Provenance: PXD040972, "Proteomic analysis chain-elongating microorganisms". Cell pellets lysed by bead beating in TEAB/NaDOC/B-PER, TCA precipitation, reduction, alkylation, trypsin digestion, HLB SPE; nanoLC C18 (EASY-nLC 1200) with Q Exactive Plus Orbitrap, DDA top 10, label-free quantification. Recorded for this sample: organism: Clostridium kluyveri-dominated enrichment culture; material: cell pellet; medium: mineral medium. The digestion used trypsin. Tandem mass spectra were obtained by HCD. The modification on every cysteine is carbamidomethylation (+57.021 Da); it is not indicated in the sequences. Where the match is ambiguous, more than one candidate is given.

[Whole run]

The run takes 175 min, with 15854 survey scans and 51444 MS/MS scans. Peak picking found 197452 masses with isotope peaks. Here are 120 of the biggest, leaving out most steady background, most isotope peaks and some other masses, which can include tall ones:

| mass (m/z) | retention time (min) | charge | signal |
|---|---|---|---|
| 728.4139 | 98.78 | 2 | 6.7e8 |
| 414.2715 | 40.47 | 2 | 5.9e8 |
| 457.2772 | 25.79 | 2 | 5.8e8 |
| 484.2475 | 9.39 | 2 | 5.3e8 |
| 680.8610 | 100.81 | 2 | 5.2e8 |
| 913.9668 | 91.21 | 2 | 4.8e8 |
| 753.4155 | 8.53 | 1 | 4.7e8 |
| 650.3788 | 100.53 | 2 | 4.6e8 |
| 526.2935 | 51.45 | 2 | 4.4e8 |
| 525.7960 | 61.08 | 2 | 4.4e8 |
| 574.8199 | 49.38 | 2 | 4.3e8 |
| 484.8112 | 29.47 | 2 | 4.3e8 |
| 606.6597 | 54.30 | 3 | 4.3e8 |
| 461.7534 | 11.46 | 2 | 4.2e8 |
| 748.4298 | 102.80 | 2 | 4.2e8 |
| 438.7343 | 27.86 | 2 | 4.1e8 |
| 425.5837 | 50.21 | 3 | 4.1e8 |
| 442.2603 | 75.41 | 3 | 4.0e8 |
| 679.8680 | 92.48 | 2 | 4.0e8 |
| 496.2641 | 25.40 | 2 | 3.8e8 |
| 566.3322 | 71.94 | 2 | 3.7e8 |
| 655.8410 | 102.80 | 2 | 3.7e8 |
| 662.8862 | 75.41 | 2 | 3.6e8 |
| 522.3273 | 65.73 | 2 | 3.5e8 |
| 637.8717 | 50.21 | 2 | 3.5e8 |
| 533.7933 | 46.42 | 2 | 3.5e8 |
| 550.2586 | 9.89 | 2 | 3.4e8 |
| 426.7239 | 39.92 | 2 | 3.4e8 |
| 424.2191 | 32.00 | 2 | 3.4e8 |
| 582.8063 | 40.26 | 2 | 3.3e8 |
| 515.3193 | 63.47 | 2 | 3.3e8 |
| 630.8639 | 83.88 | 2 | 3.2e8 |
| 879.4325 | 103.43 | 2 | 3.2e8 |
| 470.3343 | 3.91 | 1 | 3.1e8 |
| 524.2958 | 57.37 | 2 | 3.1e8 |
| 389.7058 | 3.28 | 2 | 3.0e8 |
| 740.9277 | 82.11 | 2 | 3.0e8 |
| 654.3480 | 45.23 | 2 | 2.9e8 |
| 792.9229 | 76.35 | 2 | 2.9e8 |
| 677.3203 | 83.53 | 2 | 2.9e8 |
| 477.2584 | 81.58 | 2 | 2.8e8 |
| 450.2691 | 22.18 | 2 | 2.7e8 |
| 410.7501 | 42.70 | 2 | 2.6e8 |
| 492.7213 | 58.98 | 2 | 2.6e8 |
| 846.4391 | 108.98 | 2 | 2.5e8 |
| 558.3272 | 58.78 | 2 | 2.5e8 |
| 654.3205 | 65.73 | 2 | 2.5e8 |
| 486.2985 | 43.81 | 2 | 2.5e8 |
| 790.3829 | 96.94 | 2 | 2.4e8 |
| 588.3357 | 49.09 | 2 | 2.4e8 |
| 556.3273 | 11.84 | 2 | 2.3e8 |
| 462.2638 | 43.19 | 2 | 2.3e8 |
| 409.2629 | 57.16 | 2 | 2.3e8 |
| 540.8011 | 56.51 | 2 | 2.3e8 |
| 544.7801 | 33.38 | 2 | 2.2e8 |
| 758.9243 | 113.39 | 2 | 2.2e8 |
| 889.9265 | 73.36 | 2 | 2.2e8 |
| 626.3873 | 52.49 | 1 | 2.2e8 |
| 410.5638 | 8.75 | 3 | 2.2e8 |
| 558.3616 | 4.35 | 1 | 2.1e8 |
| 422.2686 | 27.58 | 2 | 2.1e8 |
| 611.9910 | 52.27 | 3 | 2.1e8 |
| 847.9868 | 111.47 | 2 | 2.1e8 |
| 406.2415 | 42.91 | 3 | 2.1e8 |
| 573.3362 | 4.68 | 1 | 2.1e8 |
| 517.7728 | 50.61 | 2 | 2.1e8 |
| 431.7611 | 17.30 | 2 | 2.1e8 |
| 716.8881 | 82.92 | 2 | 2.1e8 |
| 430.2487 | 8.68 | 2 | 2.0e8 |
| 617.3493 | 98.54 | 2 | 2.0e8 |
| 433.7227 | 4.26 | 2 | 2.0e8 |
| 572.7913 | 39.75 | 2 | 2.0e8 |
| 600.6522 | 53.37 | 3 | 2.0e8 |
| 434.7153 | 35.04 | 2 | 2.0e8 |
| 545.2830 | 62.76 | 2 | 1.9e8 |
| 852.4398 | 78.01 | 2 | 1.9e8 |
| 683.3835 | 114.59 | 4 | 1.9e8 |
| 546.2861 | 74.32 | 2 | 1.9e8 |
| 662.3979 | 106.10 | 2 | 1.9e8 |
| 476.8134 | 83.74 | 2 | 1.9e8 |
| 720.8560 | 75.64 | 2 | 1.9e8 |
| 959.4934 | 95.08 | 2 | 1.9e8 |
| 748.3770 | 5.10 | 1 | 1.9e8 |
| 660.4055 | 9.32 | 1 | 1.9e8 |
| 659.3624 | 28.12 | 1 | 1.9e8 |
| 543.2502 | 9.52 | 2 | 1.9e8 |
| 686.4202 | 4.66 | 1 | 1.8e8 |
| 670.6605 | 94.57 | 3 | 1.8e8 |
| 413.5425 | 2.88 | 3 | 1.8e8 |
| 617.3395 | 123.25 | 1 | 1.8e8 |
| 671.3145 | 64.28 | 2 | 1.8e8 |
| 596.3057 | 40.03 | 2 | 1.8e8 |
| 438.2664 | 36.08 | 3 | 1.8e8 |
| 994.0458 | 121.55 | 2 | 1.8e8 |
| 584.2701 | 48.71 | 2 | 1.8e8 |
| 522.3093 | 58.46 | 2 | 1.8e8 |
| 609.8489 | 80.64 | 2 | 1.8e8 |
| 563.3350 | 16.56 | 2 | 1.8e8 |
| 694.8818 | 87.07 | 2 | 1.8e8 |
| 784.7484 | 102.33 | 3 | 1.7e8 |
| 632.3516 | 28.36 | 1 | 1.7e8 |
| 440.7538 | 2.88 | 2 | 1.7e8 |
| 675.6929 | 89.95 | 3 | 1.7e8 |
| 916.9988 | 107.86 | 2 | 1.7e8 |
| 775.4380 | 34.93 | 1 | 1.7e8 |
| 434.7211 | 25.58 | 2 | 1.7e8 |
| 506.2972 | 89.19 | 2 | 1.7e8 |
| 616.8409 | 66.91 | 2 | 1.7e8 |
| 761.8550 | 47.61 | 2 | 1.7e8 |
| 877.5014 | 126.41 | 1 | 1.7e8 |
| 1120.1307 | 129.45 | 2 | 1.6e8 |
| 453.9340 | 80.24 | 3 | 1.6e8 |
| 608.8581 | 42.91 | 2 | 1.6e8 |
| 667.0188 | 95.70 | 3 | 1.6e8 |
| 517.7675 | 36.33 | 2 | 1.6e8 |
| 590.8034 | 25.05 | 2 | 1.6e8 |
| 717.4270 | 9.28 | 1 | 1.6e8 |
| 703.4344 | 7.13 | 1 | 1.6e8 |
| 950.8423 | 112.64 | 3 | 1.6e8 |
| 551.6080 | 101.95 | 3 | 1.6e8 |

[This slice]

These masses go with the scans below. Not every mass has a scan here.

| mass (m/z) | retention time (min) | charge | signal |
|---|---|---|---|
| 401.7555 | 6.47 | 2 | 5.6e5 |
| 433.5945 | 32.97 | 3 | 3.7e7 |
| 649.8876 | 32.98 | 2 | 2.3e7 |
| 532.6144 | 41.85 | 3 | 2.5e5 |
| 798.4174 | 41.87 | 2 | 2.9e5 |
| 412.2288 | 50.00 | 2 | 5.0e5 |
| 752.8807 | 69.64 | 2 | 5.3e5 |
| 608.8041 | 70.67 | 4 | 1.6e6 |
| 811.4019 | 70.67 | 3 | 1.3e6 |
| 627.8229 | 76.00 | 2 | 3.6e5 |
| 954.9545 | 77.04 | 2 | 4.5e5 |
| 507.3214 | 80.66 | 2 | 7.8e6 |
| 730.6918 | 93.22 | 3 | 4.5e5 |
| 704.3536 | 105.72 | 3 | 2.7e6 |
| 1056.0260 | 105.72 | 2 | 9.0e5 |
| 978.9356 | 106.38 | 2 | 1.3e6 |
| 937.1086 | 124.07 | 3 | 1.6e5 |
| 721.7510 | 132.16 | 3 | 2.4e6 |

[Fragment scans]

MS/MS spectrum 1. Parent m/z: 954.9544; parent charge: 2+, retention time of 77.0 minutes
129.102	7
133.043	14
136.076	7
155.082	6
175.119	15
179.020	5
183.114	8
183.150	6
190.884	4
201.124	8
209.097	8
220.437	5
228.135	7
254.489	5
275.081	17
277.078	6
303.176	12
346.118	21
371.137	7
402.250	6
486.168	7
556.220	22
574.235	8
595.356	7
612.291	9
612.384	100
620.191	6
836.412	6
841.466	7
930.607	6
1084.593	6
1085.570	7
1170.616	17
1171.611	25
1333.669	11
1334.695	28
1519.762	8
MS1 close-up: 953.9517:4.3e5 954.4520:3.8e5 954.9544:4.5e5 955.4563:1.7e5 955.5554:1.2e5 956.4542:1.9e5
Matches:
  EVCNAYSELNDPIVQR selected as M+2, probability 0.90
Annotated peaks: 175.119 = y1; 303.176 = y2; 402.250 = y3; 612.384 = y5; 841.466 = y7; 1170.616 = y10; 1333.669 = y11; 574.235 = b5; 595.356 = y5-NH3; 371.137 = b3-H2O; 486.168 = b4-NH3; 556.220 = b5-H2O; 201.124 = a2; 228.135 = int. LN; 275.081 = int. CN; 346.118 = int. CNA; 133.043 = imm(C(cam)); 136.076 = imm(Y); 1171.611 = y10 13C

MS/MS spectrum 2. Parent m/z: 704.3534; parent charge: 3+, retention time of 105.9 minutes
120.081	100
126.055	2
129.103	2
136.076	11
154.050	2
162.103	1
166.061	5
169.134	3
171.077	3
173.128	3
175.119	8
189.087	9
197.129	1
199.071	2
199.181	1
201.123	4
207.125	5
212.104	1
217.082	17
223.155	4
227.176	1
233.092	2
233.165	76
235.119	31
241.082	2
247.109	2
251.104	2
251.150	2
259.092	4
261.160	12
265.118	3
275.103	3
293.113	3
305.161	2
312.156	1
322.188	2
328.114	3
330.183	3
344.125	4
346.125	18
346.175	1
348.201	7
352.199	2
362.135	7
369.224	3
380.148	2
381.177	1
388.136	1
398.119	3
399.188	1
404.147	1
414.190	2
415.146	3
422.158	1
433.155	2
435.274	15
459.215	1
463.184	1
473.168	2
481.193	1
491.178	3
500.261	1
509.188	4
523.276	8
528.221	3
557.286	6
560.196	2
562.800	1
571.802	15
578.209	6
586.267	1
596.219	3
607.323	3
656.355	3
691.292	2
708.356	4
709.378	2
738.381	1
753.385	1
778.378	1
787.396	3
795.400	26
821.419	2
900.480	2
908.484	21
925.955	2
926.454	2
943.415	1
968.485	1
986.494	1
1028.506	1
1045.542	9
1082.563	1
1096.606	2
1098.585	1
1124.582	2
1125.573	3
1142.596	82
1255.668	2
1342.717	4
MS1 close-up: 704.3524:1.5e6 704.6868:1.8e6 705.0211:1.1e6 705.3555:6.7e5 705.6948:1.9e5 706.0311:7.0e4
Matches:
  FISEEYSIPHISTGDIFR, probability 0.99
Annotated peaks: 175.119 = y1; 322.188 = y2; 435.274 = y3; 607.323 = y5; 795.400 = y7; 908.484 = y8; 1045.542 = y9; 523.276 = y9^2; 1142.596 = y10; 571.802 = y10^2; 1342.717 = y12; 753.385 = y13^2; 925.955 = y16^2; 261.160 = b2; 305.161 = y2-NH3; 346.175 = y6-NH3^2; 778.378 = y7-NH3; 1124.582 = y10-H2O; 1125.573 = y10-NH3; 562.800 = y10-H2O^2; 330.183 = b3-H2O; 233.165 = a2; 171.077 = int. ST-H2O; 173.128 = int. IS-CO; 189.087 = int. ST; 199.071 = int. SE-H2O; 201.123 = int. IS; 207.125 = int. PH-CO; 217.082 = int. SE; 223.155 = int. HI-CO; 233.092 = int. YS-H2O; 235.119 = int. PH; 241.082 = int. EE-H2O; 251.104 = int. YS; 251.150 = int. HI; 259.092 = int. EE; 265.118 = int. EY-CO; 275.103 = int. EY-H2O; 293.113 = int. EY; 328.114 = int. SEE-H2O; 346.125 = int. SEE; 348.201 = int. IPH; 362.135 = int. EYS-H2O; 380.148 = int. EYS; 404.147 = int. EEY-H2O; 422.158 = int. EEY; 509.188 = int. SEEY; 120.081 = imm(F); 136.076 = imm(Y); 926.454 = y16^2 13C

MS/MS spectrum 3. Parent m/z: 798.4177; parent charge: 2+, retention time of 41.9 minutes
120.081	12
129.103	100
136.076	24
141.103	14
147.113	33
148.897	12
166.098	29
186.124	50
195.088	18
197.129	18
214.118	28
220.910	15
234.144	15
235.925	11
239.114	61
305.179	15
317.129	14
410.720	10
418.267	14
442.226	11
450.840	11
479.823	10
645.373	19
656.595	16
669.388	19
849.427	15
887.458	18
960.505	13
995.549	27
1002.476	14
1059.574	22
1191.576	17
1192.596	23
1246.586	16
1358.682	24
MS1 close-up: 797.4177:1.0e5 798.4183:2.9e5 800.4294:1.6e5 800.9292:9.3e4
Matches:
  KYLGDVASSEQIGTK, probability 0.90
Annotated peaks: 147.113 = y1; 305.179 = y3; 418.267 = y4; 849.427 = y8; 1191.576 = y12; 129.103 = y1-H2O; 136.076 = imm(Y)

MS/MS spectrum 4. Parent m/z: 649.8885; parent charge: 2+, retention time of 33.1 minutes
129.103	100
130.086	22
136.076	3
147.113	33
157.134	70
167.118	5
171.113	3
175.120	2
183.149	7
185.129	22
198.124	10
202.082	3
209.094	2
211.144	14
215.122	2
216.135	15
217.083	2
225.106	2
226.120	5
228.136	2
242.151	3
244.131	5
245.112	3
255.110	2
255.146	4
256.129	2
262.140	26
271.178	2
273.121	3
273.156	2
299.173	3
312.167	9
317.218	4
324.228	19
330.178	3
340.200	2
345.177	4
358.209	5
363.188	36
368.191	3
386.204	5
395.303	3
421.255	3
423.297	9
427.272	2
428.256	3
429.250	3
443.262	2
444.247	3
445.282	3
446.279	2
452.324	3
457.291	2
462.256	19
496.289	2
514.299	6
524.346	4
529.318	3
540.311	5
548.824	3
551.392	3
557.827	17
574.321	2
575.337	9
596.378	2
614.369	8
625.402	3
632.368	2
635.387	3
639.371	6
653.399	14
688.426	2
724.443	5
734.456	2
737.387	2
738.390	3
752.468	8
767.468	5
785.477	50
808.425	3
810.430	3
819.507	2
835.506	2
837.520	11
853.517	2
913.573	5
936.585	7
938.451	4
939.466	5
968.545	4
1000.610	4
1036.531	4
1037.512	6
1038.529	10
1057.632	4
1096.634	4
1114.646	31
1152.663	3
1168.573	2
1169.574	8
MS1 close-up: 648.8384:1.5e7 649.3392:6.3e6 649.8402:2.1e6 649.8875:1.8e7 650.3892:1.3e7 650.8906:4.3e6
Matches:
  ALGGSKPLIVTDK, probability 0.99
Annotated peaks: 147.113 = y1; 262.140 = y2; 363.188 = y3; 462.256 = y4; 575.337 = y5; 688.426 = y6; 785.477 = y7; 913.573 = y8; 457.291 = y8^2; 1000.610 = y9; 1057.632 = y10; 529.318 = y10^2; 1114.646 = y11; 557.827 = y11^2; 614.369 = y12^2; 185.129 = b2; 242.151 = b3; 299.173 = b4; 386.204 = b5; 514.299 = b6; 724.443 = b8; 837.520 = b9; 936.585 = b10; 1152.663 = b12; 129.103 = y1-H2O; 130.086 = y1-NH3; 244.131 = y2-H2O; 245.112 = y2-NH3; 345.177 = y3-H2O; 444.247 = y4-H2O; 767.468 = y7-H2O; 1096.634 = y11-H2O; 548.824 = y11-H2O^2; 167.118 = b2-H2O; 368.191 = b5-H2O; 496.289 = b6-H2O; 819.507 = b9-H2O; 157.134 = a2; 271.178 = a4; 358.209 = a5; 171.113 = int. LG; 183.149 = int. PL-CO; 198.124 = int. SK-H2O; 202.082 = int. GGS; 211.144 = int. PL; 216.135 = int. SK; 217.083 = int. TD; 228.136 = int. LGG; 255.146 = int. GSK-H2O; 273.156 = int. GSK; 324.228 = int. PLI; 330.178 = int. GGSK; 423.297 = int. PLIV; 452.324 = int. KPLI; 524.346 = int. PLIVT; 639.371 = int. PLIVTD
Probable second peptide in the scan: KMVEAYEQGLK, charge 2, m/z 648.34; its peaks: 317.218 = y3; 574.321 = y5; 737.387 = y6; 808.425 = y7; 1036.531 = y9

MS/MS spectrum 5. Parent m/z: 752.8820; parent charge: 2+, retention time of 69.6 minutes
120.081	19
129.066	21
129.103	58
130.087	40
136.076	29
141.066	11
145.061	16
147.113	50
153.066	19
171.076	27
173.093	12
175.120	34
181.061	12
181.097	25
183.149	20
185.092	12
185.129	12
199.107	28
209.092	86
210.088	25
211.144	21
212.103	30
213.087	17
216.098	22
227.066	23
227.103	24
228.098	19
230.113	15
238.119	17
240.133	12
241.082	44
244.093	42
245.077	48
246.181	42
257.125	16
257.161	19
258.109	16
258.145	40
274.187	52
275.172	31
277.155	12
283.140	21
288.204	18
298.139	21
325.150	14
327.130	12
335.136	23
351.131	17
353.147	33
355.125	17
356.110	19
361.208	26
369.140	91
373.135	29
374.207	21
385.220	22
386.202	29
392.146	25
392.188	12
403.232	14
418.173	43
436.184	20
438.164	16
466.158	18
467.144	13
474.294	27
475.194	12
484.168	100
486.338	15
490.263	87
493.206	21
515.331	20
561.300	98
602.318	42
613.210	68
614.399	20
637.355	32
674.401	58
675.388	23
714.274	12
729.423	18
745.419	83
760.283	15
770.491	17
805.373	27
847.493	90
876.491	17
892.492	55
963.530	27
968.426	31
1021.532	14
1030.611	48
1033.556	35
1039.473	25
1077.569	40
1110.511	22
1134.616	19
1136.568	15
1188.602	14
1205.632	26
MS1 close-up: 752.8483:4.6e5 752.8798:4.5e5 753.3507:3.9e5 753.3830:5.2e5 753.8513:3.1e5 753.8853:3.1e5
Matches:
  EPGSTGEPLYLDVK, probability 0.99
Annotated peaks: 147.113 = y1; 246.181 = y2; 361.208 = y3; 474.294 = y4; 637.355 = y5; 847.493 = y7; 1033.556 = y9; 227.103 = b2; 129.103 = y1-H2O; 130.087 = y1-NH3; 602.318 = y11-H2O^2; 209.092 = b2-H2O; 353.147 = b4-H2O; 199.107 = a2; 374.207 = int. PLY; 136.076 = imm(Y)

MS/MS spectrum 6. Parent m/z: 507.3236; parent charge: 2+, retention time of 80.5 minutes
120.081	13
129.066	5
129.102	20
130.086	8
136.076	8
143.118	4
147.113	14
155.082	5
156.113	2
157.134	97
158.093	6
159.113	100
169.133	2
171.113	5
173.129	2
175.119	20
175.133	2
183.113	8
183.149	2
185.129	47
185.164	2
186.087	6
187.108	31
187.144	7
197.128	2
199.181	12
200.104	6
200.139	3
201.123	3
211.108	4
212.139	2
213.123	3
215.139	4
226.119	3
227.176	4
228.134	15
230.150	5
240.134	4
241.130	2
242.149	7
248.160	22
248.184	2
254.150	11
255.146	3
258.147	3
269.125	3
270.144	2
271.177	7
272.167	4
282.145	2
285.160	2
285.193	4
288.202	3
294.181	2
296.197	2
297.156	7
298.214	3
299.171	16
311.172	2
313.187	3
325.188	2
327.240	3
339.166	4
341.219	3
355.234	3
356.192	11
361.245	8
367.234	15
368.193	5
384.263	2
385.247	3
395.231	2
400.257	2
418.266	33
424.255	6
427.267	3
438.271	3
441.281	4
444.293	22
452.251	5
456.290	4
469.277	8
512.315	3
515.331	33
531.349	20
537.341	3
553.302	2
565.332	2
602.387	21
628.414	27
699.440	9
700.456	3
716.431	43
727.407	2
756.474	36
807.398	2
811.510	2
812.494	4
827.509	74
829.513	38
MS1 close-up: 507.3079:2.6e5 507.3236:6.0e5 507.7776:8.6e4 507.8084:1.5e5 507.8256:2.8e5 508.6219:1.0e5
Matches:
  ALLNALGLTK, probability 0.99
Annotated peaks: 147.113 = y1; 248.160 = y2; 361.245 = y3; 418.266 = y4; 531.349 = y5; 602.387 = y6; 716.431 = y7; 829.513 = y8; 185.129 = b2; 298.214 = b3; 129.102 = y1-H2O; 130.086 = y1-NH3; 230.150 = y2-H2O; 400.257 = y4-H2O; 811.510 = y8-H2O; 812.494 = y8-NH3; 395.231 = b4-NH3; 157.134 = a2; 242.149 = int. ALG; 299.171 = int. LNA; 341.219 = int. LLN; 355.234 = int. ALGL; 356.192 = int. NALG; 385.247 = int. LGLT

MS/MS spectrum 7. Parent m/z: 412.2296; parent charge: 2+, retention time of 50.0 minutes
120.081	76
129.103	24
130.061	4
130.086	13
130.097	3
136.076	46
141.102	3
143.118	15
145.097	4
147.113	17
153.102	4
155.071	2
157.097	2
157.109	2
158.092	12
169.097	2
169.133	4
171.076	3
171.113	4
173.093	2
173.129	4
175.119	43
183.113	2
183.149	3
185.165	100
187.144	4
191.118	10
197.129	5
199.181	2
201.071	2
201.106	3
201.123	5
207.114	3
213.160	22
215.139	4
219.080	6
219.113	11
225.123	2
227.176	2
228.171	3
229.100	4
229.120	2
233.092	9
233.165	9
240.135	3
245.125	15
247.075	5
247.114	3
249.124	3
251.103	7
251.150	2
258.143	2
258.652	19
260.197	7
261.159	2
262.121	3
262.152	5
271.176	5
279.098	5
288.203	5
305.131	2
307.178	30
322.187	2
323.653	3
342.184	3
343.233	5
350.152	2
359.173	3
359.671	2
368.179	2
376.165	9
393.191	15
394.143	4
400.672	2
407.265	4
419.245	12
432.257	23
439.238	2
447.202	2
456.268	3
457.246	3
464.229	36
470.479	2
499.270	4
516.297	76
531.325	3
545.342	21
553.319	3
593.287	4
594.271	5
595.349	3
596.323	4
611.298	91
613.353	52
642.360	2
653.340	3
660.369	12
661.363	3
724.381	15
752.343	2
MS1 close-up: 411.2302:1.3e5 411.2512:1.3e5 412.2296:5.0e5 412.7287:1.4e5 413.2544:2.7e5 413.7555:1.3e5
Matches:
  VLFAMSR, probability 0.99
Annotated peaks: 175.119 = y1; 262.152 = y2; 393.191 = y3; 464.229 = y4; 611.298 = y5; 724.381 = y6; 213.160 = b2; 157.109 = y1-H2O; 158.092 = y1-NH3; 245.125 = y2-NH3; 376.165 = y3-NH3; 447.202 = y4-NH3; 593.287 = y5-H2O; 594.271 = y5-NH3; 185.165 = a2; 191.118 = int. FA-CO; 201.071 = int. MS-H2O; 219.080 = int. MS; 219.113 = int. FA; 233.165 = int. LF-CO; 261.159 = int. LF; 350.152 = int. FAM; 120.081 = imm(F)

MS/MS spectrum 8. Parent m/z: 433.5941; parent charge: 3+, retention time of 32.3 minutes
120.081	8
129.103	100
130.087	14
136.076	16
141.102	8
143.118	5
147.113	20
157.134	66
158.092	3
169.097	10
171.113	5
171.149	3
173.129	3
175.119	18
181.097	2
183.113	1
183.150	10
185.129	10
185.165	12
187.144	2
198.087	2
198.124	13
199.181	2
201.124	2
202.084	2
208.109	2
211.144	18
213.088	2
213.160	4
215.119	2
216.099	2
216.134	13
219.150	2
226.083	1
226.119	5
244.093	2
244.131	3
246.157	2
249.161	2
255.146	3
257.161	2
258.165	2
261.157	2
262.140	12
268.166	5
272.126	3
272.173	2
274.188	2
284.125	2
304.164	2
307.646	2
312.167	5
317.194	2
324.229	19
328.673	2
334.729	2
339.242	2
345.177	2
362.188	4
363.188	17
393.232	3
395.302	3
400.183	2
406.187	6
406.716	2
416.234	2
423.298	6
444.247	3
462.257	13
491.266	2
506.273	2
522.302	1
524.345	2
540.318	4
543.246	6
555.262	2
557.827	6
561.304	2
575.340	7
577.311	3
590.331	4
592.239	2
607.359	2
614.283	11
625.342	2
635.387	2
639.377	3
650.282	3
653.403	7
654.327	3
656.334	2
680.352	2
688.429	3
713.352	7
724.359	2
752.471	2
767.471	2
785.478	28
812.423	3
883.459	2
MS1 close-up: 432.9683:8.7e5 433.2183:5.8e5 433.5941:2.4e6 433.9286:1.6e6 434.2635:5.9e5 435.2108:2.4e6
Same neutral mass as scan 4, at another charge. The peaks in common include that scan's y1, y2, y3, y4, y5, y6, y7 and y11^2.
Matches:
  ALGGSKPLIVTDK, probability 0.99
Annotated peaks: 147.113 = y1; 262.140 = y2; 363.188 = y3; 462.257 = y4; 575.340 = y5; 688.429 = y6; 785.478 = y7; 557.827 = y11^2; 185.129 = b2; 129.103 = y1-H2O; 130.087 = y1-NH3; 244.131 = y2-H2O; 345.177 = y3-H2O; 444.247 = y4-H2O; 767.471 = y7-H2O; 157.134 = a2; 202.084 = int. GGS; 324.229 = int. PLI; 339.242 = int. KPL; 423.298 = int. PLIV; 524.345 = int. PLIVT

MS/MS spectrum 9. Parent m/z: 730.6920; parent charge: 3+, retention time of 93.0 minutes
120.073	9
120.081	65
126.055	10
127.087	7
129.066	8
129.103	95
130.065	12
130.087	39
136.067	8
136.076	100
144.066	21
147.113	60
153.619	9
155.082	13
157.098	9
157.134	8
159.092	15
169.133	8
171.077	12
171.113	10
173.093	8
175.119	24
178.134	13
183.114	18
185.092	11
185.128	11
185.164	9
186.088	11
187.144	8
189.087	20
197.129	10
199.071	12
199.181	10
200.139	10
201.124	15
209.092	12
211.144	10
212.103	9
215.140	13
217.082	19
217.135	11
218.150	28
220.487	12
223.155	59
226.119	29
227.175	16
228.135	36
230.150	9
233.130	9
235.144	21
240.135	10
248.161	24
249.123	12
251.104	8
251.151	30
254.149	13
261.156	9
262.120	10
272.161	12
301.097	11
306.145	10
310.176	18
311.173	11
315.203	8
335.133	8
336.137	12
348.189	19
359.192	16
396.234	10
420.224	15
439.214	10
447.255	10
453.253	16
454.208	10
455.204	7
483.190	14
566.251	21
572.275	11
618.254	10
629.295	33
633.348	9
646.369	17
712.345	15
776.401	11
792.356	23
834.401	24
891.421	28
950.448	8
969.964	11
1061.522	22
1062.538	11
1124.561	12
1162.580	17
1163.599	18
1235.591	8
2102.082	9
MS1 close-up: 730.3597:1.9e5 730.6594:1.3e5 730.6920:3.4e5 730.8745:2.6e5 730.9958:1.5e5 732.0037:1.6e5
Matches: none found

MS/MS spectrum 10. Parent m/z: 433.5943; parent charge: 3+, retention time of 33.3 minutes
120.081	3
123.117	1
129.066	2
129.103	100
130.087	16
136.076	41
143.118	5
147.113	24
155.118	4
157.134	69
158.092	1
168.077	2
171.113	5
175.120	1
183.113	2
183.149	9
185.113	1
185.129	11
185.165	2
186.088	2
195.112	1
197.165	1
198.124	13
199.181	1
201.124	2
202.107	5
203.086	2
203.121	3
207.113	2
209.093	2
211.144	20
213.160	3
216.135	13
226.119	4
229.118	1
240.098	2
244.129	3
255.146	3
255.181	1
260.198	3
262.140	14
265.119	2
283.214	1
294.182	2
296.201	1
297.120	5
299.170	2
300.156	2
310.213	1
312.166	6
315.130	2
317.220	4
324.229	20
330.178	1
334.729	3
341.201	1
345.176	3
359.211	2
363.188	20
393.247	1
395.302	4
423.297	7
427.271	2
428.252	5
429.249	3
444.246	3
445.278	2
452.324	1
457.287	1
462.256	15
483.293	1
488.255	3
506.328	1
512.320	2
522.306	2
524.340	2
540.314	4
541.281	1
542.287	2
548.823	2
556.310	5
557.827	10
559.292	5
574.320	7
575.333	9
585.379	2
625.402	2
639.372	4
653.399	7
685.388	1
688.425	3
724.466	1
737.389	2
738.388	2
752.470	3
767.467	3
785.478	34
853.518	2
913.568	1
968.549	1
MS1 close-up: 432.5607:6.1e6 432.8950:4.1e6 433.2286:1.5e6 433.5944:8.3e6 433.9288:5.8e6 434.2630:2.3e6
Same precursor as scan 8. Shared peaks include that scan's b2, y1, y2, y3, y4, y6, y7 and y11^2.
Matches:
  ALGGSKPLIVTDK, probability 0.99
Annotated peaks: 147.113 = y1; 262.140 = y2; 363.188 = y3; 462.256 = y4; 688.425 = y6; 785.478 = y7; 913.568 = y8; 457.287 = y8^2; 557.827 = y11^2; 185.129 = b2; 299.170 = b4; 129.103 = y1-H2O; 130.087 = y1-NH3; 244.129 = y2-H2O; 345.176 = y3-H2O; 444.246 = y4-H2O; 767.467 = y7-H2O; 548.823 = y11-H2O^2; 157.134 = a2; 324.229 = int. PLI; 330.178 = int. GGSK; 423.297 = int. PLIV; 452.324 = int. KPLI; 639.372 = int. PLIVTD

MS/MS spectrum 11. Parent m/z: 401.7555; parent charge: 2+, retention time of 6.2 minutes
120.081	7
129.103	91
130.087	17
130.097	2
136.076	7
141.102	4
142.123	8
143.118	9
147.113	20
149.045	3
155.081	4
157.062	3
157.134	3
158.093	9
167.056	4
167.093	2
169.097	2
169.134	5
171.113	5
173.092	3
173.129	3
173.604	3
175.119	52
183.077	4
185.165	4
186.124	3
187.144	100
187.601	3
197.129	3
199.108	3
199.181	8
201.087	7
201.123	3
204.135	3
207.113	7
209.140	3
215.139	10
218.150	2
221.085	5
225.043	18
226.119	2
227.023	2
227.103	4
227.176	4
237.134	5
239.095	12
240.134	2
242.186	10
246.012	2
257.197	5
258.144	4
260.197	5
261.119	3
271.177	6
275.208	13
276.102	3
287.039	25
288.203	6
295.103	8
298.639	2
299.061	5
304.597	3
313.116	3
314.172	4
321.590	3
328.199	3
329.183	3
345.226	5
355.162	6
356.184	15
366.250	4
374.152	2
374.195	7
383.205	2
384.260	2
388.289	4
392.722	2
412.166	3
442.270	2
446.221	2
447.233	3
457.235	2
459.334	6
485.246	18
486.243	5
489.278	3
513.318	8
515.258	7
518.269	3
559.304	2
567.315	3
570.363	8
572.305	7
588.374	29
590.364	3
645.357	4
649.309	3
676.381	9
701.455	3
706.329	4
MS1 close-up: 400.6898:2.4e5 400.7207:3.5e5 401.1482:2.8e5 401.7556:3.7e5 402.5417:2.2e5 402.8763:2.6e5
Matches:
  TIEALKK, probability 0.98
Annotated peaks: 147.113 = y1; 275.208 = y2; 388.289 = y3; 459.334 = y4; 588.374 = y5; 701.455 = y6; 215.139 = b2; 129.103 = y1-H2O; 130.087 = y1-NH3; 257.197 = y2-H2O; 570.363 = y5-H2O; 197.129 = b2-H2O; 187.144 = a2; 314.172 = int. IEA; 442.270 = int. EALK

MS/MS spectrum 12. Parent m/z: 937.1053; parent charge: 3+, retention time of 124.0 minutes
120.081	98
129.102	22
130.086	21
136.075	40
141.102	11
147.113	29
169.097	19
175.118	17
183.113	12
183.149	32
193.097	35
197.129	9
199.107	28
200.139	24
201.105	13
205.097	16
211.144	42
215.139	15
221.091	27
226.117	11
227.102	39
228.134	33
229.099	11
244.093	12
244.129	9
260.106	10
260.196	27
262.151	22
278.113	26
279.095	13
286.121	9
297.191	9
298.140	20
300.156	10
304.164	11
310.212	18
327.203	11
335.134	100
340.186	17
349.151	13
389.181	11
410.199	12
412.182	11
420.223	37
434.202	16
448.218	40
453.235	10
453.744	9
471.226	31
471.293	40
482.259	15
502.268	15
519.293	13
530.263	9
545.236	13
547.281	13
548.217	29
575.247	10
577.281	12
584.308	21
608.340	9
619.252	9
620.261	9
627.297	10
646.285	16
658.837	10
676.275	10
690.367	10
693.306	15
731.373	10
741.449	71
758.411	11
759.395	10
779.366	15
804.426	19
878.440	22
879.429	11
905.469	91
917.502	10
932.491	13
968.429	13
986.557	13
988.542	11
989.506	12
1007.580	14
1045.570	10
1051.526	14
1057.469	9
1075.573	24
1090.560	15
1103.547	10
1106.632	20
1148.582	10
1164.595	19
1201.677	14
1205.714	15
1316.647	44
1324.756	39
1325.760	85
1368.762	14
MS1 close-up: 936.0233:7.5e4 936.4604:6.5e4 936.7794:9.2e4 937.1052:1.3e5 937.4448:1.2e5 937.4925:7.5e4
Matches:
  MQGYNVFQPMGFDAFGLPAENYAIK selected as M+1, probability 0.85
Annotated peaks: 147.113 = y1; 260.196 = y2; 608.340 = y5; 905.469 = y8; 453.235 = y8^2; 1075.573 = y10; 260.106 = b2; 693.306 = b6; 968.429 = b8; 129.102 = y1-H2O; 130.086 = y1-NH3; 676.275 = b6-NH3; 120.081 = imm(F); 136.075 = imm(Y)

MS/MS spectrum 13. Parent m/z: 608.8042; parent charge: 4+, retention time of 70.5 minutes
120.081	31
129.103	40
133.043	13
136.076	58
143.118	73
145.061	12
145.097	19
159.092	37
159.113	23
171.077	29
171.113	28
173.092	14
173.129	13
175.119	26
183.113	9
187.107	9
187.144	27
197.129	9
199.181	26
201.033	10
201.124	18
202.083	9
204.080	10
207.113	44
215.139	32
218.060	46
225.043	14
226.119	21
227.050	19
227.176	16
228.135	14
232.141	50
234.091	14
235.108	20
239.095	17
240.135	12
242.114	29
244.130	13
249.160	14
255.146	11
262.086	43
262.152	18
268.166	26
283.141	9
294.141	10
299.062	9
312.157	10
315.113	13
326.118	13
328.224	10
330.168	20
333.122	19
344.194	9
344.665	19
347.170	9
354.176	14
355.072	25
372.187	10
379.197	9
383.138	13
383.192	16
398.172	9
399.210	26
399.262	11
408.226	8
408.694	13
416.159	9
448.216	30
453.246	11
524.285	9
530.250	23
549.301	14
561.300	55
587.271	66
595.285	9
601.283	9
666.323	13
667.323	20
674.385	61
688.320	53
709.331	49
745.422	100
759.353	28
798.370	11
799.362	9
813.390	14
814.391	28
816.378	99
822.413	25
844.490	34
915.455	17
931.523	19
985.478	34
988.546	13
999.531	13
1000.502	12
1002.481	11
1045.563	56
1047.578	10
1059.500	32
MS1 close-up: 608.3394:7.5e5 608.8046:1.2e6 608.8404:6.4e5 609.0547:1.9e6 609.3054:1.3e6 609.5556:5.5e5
Matches:
  TCATLLVDKEEIGSVGATGMHSR, probability 0.99
Annotated peaks: 175.119 = y1; 262.152 = y2; 399.210 = y3; 530.250 = y4; 587.271 = y5; 294.141 = y5^2; 688.320 = y6; 344.665 = y6^2; 759.353 = y7; 816.378 = y8; 408.694 = y8^2; 915.455 = y9; 1002.481 = y10; 1059.500 = y11; 262.086 = b2; 333.122 = b3; 798.370 = y8-H2O; 799.362 = y8-NH3; 315.113 = b3-H2O; 416.159 = b4-H2O; 234.091 = a2; 226.119 = int. GSV-H2O; 244.130 = int. GSV; 328.224 = int. TLL; 399.262 = int. ATLL; 133.043 = imm(C(cam))
Probable second peptide in the scan: GLGGSVALITDGR, charge 2, m/z 608.34; its peaks: 171.113 = b2; 228.135 = b3; 232.141 = y2; 347.170 = y3; 372.187 = b5; 448.216 = y4; 561.300 = y5; 674.385 = y6; 745.422 = y7; 844.490 = y8; 931.523 = y9; 988.546 = y10; 1045.563 = y11

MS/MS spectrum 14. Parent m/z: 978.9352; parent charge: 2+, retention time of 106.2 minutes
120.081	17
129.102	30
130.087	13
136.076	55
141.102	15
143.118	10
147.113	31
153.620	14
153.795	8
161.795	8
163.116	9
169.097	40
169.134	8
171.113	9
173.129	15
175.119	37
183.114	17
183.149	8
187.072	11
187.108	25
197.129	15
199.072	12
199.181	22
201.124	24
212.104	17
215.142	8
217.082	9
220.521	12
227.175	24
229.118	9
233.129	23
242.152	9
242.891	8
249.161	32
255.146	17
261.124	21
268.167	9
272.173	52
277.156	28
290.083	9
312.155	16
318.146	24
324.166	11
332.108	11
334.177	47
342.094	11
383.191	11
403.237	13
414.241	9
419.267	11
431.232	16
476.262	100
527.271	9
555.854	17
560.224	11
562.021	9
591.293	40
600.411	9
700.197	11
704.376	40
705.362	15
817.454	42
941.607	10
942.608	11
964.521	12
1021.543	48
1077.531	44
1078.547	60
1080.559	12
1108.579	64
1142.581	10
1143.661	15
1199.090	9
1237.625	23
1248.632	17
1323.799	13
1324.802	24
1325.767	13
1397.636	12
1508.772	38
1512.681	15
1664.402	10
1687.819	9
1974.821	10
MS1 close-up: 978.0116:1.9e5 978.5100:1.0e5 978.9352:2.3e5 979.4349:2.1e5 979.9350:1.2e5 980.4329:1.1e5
Matches:
  LSEDDCESGFLLDGFPR, probability 0.99
Annotated peaks: 175.119 = y1; 272.173 = y2; 476.262 = y4; 591.293 = y5; 704.376 = y6; 817.454 = y7; 964.521 = y8; 1021.543 = y9; 1108.579 = y10; 1237.625 = y11; 1397.636 = y12; 1512.681 = y13; 201.124 = b2; 560.224 = b5; 255.146 = y2-NH3; 183.114 = b2-H2O; 312.155 = b3-H2O; 173.129 = a2; 332.108 = int. SED; 120.081 = imm(F)

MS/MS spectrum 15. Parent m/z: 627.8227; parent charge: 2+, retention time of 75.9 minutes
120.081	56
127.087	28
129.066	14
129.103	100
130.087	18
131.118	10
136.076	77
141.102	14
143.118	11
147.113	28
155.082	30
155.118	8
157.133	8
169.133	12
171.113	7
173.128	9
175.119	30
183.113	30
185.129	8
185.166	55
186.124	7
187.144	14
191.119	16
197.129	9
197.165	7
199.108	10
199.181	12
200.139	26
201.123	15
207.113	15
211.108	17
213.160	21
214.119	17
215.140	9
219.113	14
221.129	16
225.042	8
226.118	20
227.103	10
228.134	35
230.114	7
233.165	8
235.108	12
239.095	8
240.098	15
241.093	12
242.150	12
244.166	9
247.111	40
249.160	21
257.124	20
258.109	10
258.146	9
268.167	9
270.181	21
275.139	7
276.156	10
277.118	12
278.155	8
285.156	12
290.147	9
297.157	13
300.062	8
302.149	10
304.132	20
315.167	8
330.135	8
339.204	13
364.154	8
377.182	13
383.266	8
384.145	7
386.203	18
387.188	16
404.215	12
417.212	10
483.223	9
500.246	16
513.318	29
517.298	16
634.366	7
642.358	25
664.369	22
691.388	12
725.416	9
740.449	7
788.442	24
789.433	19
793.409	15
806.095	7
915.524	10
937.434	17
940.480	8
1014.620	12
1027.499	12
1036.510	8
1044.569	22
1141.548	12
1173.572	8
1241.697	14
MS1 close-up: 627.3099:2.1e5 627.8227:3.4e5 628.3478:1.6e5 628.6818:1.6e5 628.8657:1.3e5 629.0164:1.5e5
Matches:
  LNSFEFIQEK, probability 0.99
Annotated peaks: 147.113 = y1; 276.156 = y2; 404.215 = y3; 517.298 = y4; 664.369 = y5; 793.409 = y6; 940.480 = y7; 1027.499 = y8; 1141.548 = y9; 228.134 = b2; 315.167 = b3; 129.103 = y1-H2O; 130.087 = y1-NH3; 258.146 = y2-H2O; 386.203 = y3-H2O; 387.188 = y3-NH3; 211.108 = b2-NH3; 297.157 = b3-H2O; 200.139 = a2; 364.154 = int. SFE; 120.081 = imm(F)

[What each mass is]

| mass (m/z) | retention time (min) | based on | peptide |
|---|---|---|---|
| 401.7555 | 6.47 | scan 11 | TIEALKK |
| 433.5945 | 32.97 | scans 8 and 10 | ALGGSKPLIVTDK |
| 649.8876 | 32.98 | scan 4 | ALGGSKPLIVTDK |
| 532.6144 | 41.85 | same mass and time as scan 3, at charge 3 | KYLGDVASSEQIGTK |
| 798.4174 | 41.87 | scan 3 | KYLGDVASSEQIGTK |
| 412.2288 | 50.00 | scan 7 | VLFAMSR |
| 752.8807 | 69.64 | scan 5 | EPGSTGEPLYLDVK |
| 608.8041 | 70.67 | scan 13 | TCATLLVDKEEIGSVGATGMHSR |
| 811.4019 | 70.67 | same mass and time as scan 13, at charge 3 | TCATLLVDKEEIGSVGATGMHSR |
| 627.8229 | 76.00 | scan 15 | LNSFEFIQEK |
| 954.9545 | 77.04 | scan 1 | EVCNAYSELNDPIVQR selected as M+2 |
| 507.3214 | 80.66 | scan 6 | ALLNALGLTK |
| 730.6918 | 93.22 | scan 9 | unknown |
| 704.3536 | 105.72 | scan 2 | FISEEYSIPHISTGDIFR |
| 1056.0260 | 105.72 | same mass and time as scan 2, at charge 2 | FISEEYSIPHISTGDIFR |
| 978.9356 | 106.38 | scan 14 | LSEDDCESGFLLDGFPR |
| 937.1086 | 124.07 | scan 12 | MQGYNVFQPMGFDAFGLPAENYAIK selected as M+1 |
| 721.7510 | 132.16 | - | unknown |